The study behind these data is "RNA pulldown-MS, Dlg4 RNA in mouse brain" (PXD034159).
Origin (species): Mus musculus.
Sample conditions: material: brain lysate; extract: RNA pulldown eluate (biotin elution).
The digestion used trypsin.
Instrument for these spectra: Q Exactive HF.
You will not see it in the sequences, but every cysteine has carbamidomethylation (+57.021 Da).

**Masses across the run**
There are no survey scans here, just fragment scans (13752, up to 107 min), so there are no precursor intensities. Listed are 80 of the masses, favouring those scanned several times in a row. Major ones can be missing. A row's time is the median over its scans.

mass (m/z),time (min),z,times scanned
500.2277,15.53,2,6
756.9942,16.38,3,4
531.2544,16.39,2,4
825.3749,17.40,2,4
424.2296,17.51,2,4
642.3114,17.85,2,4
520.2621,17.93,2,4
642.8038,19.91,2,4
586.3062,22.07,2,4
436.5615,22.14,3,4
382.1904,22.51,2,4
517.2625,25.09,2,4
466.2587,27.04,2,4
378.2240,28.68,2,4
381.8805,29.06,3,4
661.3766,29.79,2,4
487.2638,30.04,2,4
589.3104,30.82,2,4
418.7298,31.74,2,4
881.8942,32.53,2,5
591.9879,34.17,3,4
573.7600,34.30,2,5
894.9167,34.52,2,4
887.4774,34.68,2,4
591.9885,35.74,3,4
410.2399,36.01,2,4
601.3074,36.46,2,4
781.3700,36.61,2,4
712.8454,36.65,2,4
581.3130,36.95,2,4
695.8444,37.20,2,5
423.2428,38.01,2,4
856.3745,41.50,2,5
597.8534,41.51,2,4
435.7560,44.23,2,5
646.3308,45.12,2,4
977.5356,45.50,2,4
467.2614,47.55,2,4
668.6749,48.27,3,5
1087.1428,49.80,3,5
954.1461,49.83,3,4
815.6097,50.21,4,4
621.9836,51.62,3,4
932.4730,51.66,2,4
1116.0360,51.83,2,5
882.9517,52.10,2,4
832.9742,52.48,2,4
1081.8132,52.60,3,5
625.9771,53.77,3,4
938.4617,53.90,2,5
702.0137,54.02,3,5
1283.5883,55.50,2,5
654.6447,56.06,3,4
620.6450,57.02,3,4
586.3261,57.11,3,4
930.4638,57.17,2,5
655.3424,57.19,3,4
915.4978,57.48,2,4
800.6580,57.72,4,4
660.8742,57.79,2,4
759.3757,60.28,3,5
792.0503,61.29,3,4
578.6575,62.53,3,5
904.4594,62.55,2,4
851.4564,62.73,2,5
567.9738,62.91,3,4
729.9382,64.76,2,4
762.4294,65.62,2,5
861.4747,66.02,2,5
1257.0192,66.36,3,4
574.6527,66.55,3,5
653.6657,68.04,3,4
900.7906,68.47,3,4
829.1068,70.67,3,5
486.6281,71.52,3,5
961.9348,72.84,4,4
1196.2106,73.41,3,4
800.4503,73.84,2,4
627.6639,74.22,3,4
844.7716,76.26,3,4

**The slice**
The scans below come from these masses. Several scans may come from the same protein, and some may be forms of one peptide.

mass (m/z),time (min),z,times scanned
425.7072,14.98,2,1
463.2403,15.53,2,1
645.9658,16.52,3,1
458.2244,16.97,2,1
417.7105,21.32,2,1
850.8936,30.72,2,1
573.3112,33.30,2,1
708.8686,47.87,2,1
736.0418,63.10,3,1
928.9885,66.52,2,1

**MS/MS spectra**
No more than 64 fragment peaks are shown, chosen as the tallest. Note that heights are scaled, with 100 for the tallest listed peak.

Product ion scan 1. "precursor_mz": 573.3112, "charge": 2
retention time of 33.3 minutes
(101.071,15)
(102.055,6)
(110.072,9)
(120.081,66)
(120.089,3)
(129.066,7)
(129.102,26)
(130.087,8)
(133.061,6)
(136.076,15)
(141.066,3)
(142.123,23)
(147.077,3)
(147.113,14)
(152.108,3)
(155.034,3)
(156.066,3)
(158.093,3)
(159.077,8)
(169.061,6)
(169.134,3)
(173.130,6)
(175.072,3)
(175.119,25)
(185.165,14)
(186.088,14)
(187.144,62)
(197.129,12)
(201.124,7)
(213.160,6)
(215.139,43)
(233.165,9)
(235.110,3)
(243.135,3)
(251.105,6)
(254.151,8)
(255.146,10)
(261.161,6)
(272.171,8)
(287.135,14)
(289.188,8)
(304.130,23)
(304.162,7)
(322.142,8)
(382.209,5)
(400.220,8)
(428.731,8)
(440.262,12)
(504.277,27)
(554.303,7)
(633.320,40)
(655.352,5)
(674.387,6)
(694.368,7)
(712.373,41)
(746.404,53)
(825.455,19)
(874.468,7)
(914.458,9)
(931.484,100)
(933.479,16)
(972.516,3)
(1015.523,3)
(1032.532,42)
Best candidate: ITGQLESLER
Est. probability: 0.99
Interpreted peaks: 175.119 y1; 304.162 y2; 504.277 y4; 633.320 y5; 746.404 y6; 874.468 y7; 931.484 y8; 1032.532 y9; 215.139 b2; 400.220 b4; 158.093 y1-NH3; 287.135 y2-NH3; 428.731 y7-H2O++; 914.458 y8-NH3; 197.129 b2-H2O; 254.151 b3-H2O; 382.209 b4-H2O; 187.144 a2; 141.066 int(TG-H2O); 159.077 int(TG); 173.130 int(SL-CO); 186.088 int(GQ); 201.124 int(SL); 243.135 int(LE); 101.071 Imm-Q; 102.055 Imm-E
Probable co-eluting peptide: SSFLGTNPAPR/2 at m/z 573.80, with 175.072 b2; 272.171 y2; 322.142 b3; 440.262 y4; 554.303 y5; 655.352 y6; 712.373 y7; 825.455 y8

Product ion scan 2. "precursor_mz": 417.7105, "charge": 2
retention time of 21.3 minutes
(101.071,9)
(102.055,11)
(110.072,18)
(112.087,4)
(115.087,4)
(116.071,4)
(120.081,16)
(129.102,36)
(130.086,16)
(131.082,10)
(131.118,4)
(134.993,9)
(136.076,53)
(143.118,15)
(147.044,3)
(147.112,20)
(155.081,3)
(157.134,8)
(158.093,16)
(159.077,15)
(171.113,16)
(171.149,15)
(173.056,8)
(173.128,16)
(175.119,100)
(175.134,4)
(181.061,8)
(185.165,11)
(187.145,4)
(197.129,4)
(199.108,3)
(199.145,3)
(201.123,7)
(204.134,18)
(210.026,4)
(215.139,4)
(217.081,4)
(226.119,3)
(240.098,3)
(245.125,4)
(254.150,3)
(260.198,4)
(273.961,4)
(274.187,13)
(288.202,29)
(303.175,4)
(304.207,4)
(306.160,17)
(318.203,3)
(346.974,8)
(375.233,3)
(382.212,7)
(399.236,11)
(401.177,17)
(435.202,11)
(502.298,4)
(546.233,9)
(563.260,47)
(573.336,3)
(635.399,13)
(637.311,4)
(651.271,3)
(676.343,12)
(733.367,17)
Best candidate: TGIQEMR
Est. probability: 0.99
Interpreted peaks: 175.119 y1; 306.160 y2; 435.202 y3; 563.260 y4; 676.343 y5; 733.367 y6; 159.077 b2; 158.093 y1-NH3; 546.233 y4-NH3; 254.150 b3-H2O; 382.212 b4-H2O; 131.082 a2; 101.071 Imm-Q; 102.055 Imm-E; 112.087 Imm-R-NH3

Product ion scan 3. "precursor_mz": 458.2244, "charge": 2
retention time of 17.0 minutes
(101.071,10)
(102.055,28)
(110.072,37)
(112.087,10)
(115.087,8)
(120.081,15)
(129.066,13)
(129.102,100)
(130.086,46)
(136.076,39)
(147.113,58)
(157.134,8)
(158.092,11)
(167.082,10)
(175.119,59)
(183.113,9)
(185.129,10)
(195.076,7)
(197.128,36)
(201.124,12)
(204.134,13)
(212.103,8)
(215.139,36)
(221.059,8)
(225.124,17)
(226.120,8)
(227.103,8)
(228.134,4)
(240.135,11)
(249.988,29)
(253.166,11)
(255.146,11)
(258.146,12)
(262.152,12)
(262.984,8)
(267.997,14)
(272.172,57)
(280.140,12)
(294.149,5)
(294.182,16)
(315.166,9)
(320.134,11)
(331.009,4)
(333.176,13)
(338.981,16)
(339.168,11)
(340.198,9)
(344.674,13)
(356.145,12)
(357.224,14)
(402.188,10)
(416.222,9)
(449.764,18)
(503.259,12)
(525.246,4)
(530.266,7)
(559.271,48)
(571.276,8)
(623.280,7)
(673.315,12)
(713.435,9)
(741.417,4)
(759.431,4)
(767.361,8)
Best candidate: ELNPEEGK
Est. probability: 0.99
Interpreted peaks: 147.113 y1; 204.134 y2; 333.176 y3; 559.271 y5; 280.140 y5++; 673.315 y6; 129.102 y1-H2O; 130.086 y1-NH3; 315.166 y3-H2O; 225.124 b2-H2O; 339.168 b3-H2O; 102.055 a1; 215.139 a2; 356.145 int(PEE)

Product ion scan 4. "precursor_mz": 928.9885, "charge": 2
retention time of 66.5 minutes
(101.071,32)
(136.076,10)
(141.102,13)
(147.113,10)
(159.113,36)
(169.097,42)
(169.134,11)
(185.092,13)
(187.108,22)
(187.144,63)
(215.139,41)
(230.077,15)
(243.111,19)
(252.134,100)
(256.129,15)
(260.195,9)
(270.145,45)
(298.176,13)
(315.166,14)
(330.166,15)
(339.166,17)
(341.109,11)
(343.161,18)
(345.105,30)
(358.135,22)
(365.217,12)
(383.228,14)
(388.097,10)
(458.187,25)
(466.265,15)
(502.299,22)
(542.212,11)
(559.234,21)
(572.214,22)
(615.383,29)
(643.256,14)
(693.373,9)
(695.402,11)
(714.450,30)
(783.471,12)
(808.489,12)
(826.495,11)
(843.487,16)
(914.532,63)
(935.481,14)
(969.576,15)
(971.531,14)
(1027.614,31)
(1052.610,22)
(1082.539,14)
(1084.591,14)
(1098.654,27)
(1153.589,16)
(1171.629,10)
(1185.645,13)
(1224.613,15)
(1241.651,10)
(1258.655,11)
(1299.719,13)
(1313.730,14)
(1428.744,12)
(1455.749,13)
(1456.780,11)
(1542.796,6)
Best candidate: SVQNDSQALAEVLNQLK
Est. probability: 0.99
Interpreted peaks: 147.113 y1; 260.195 y2; 502.299 y4; 615.383 y5; 714.450 y6; 843.487 y7; 914.532 y8; 1027.614 y9; 1098.654 y10; 1313.730 y12; 1542.796 y14; 187.108 b2; 315.166 b3; 169.097 b2-H2O; 159.113 a2; 358.135 int(QND); 101.071 Imm-Q

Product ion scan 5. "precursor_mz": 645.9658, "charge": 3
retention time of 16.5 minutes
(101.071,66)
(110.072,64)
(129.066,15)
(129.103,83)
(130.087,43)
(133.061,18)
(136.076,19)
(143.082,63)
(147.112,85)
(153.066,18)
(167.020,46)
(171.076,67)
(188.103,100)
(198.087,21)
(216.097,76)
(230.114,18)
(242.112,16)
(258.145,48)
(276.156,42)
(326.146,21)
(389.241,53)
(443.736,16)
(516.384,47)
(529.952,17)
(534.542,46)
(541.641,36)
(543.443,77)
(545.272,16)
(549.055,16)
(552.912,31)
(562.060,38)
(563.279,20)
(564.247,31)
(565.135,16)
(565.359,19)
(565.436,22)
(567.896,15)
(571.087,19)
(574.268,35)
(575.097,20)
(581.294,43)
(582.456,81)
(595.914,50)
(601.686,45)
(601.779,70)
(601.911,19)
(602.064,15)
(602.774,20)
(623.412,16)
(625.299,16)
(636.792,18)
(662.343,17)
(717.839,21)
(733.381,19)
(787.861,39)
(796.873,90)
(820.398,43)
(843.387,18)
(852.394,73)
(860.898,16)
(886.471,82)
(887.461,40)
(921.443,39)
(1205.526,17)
Best candidate: NTQGTTTSSHTSASADIEK
Est. probability: 0.99
Interpreted peaks: 147.112 y1; 276.156 y2; 389.241 y3; 662.343 y6; 733.381 y7; 820.398 y8; 921.443 y9; 717.839 y14++; 796.873 y16++; 860.898 y17++; 574.268 y17+++; 216.097 b2; 129.103 y1-H2O; 130.087 y1-NH3; 258.145 y2-H2O; 787.861 y16-H2O++; 852.394 y17-NH3++; 198.087 b2-H2O; 326.146 b3-H2O; 188.103 a2; 230.114 int(ASA); 101.071 Imm-Q; 110.072 Imm-H

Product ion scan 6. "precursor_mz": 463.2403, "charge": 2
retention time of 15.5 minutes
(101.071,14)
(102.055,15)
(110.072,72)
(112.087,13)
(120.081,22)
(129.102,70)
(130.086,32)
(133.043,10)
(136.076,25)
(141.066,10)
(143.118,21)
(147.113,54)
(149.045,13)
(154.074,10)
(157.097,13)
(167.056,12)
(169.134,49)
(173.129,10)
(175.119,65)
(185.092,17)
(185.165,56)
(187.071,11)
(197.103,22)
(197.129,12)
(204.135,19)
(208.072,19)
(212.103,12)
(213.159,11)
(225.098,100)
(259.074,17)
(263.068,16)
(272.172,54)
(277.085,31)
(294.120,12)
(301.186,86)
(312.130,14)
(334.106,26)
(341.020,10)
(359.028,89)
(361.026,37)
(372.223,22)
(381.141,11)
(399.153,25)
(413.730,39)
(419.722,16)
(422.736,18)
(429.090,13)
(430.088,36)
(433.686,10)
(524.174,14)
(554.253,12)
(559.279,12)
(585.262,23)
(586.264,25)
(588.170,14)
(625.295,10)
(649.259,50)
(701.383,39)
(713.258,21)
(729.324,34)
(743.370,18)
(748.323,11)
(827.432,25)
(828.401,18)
Best candidate: SHSLEAPGK
Est. probability: 0.99
Interpreted peaks: 147.113 y1; 204.135 y2; 301.186 y3; 372.223 y4; 701.383 y7; 419.722 y8++; 225.098 b2; 312.130 b3; 554.253 b5; 625.295 b6; 129.102 y1-H2O; 130.086 y1-NH3; 294.120 b3-H2O; 197.103 a2; 102.055 Imm-E; 110.072 Imm-H

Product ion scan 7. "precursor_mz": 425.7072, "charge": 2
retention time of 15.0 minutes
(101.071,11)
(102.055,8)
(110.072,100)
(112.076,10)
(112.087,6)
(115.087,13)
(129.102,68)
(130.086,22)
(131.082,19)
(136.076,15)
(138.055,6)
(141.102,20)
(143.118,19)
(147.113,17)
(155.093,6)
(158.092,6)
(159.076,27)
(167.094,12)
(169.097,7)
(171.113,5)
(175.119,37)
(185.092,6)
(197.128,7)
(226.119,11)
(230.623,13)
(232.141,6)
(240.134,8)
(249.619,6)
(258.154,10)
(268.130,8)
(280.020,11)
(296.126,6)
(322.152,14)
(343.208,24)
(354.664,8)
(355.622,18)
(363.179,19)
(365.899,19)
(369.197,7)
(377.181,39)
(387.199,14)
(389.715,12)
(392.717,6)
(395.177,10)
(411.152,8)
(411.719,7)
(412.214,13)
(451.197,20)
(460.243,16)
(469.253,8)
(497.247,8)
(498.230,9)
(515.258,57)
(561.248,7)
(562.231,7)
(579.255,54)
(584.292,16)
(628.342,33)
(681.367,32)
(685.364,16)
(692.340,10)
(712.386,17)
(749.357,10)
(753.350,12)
Relative to scan 2, this peptide measures about 15.99 Da heavier. Shared peaks include scan 2's b2 and y1. Moved by the same mass: scan 2's y2 to 322.152, y3 to 451.197, y4 to 579.255, y5 to 692.340, y6 to 749.357.
Best candidate: TGIQEM[+15.9949]R
Est. probability: 0.99
Interpreted peaks: 175.119 y1; 322.152 y2; 451.197 y3; 579.255 y4; 692.340 y5; 749.357 y6; 159.076 b2; 158.092 y1-NH3; 258.154 y2-CH4SO; 387.199 y3-CH4SO; 515.258 y4-CH4SO; 561.248 y4-H2O; 562.231 y4-NH3; 628.342 y5-CH4SO; 685.364 y6-CH4SO; 131.082 a2; 101.071 Imm-Q; 102.055 Imm-E; 112.087 Imm-R-NH3

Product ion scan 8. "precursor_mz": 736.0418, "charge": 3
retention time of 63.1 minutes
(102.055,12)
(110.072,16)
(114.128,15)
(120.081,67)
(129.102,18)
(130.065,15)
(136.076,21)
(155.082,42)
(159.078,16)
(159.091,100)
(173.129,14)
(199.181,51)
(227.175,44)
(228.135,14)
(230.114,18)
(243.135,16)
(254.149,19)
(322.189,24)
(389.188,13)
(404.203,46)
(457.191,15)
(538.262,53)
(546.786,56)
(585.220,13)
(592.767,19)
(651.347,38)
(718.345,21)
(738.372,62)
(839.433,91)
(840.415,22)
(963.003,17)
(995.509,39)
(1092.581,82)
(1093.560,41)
Best candidate: LLGTPTEESWPGVTSISEFR
Est. probability: 0.90
Interpreted peaks: 322.189 y2; 538.262 y4; 651.347 y5; 738.372 y6; 839.433 y7; 995.509 y9; 1092.581 y10; 546.786 y10++; 227.175 b2; 199.181 a2; 155.082 int(PG); 254.149 int(PGV); 457.191 int(PTEE); 102.055 Imm-E; 120.081 Imm-F; 159.091 Imm-W

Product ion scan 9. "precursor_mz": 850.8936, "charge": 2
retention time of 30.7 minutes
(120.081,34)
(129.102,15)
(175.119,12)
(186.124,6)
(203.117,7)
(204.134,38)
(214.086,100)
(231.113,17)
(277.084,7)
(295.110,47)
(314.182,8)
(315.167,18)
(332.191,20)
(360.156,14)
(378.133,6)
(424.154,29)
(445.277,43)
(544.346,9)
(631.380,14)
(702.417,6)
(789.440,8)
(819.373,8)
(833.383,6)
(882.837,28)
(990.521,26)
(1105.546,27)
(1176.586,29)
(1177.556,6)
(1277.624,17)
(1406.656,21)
Best candidate: FM[+15.9949]ETADSNSASVLQGK
Est. probability: 0.99
Interpreted peaks: 204.134 y2; 332.191 y3; 445.277 y4; 544.346 y5; 631.380 y6; 702.417 y7; 789.440 y8; 990.521 y10; 1105.546 y11; 1176.586 y12; 1277.624 y13; 1406.656 y14; 295.110 b2; 424.154 b3; 129.102 y1-H2O; 186.124 y2-H2O; 314.182 y3-H2O; 315.167 y3-NH3; 231.113 b2-CH4SO; 360.156 b3-CH4SO; 277.084 int(M[+15.9949]E); 378.133 int(M[+15.9949]ET); 120.081 Imm-F

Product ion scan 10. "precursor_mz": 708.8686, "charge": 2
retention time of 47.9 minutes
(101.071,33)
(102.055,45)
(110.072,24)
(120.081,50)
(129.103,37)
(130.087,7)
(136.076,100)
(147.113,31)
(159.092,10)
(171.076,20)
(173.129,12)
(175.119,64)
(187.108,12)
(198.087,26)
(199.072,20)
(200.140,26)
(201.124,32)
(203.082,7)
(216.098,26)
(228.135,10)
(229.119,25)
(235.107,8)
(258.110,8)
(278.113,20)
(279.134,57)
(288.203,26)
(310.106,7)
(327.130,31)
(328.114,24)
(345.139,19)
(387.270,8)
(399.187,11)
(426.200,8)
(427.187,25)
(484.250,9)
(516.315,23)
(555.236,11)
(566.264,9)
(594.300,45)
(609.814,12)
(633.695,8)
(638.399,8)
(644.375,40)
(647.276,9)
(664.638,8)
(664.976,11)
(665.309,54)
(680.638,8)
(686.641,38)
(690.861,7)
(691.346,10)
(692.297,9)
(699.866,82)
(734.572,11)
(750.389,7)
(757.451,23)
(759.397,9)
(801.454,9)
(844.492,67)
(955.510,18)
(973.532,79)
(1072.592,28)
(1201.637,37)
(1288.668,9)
Best candidate: QSEVESIQEVLR
Est. probability: 0.99
Interpreted peaks: 175.119 y1; 288.203 y2; 387.270 y3; 516.315 y4; 644.375 y5; 757.451 y6; 844.492 y7; 973.532 y8; 1072.592 y9; 1201.637 y10; 1288.668 y11; 216.098 b2; 345.139 b3; 955.510 y8-H2O; 198.087 b2-H2O; 199.072 b2-NH3; 327.130 b3-H2O; 328.114 b3-NH3; 426.200 b4-H2O; 427.187 b4-NH3; 555.236 b5-H2O; 101.071 a1; 699.866 precursor-H2O++; 173.129 int(SI-CO); 201.124 int(SI); 229.119 int(EV); 258.110 int(QE); 102.055 Imm-E

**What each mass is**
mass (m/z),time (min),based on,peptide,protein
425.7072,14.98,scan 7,TGIQEM[+15.9949]R,Sf3b2
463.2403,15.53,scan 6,SHSLEAPGK,Dlgap3
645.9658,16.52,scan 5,NTQGTTTSSHTSASADIEK,Macf1
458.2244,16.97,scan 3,ELNPEEGK,Macf1
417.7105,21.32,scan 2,TGIQEMR,Sf3b2
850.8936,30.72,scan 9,FM[+15.9949]ETADSNSASVLQGK,Macf1
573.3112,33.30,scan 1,ITGQLESLER,Macf1
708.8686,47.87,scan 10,QSEVESIQEVLR,Macf1
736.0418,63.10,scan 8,LLGTPTEESWPGVTSISEFR,Cdk18
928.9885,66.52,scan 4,SVQNDSQALAEVLNQLK,Dsp

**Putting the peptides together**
- Scans 1, 3, 5, 9 and 10: 5 peptides of Microtubule-actin cross-linking factor 1, isoforms 1/2/3/4 (Macf1, Q9QXZ0). These scans cover residues 1267-1278, 1444-1462, 4141-4156, 5382-5391 and 5808-5815 of its 7354 residues.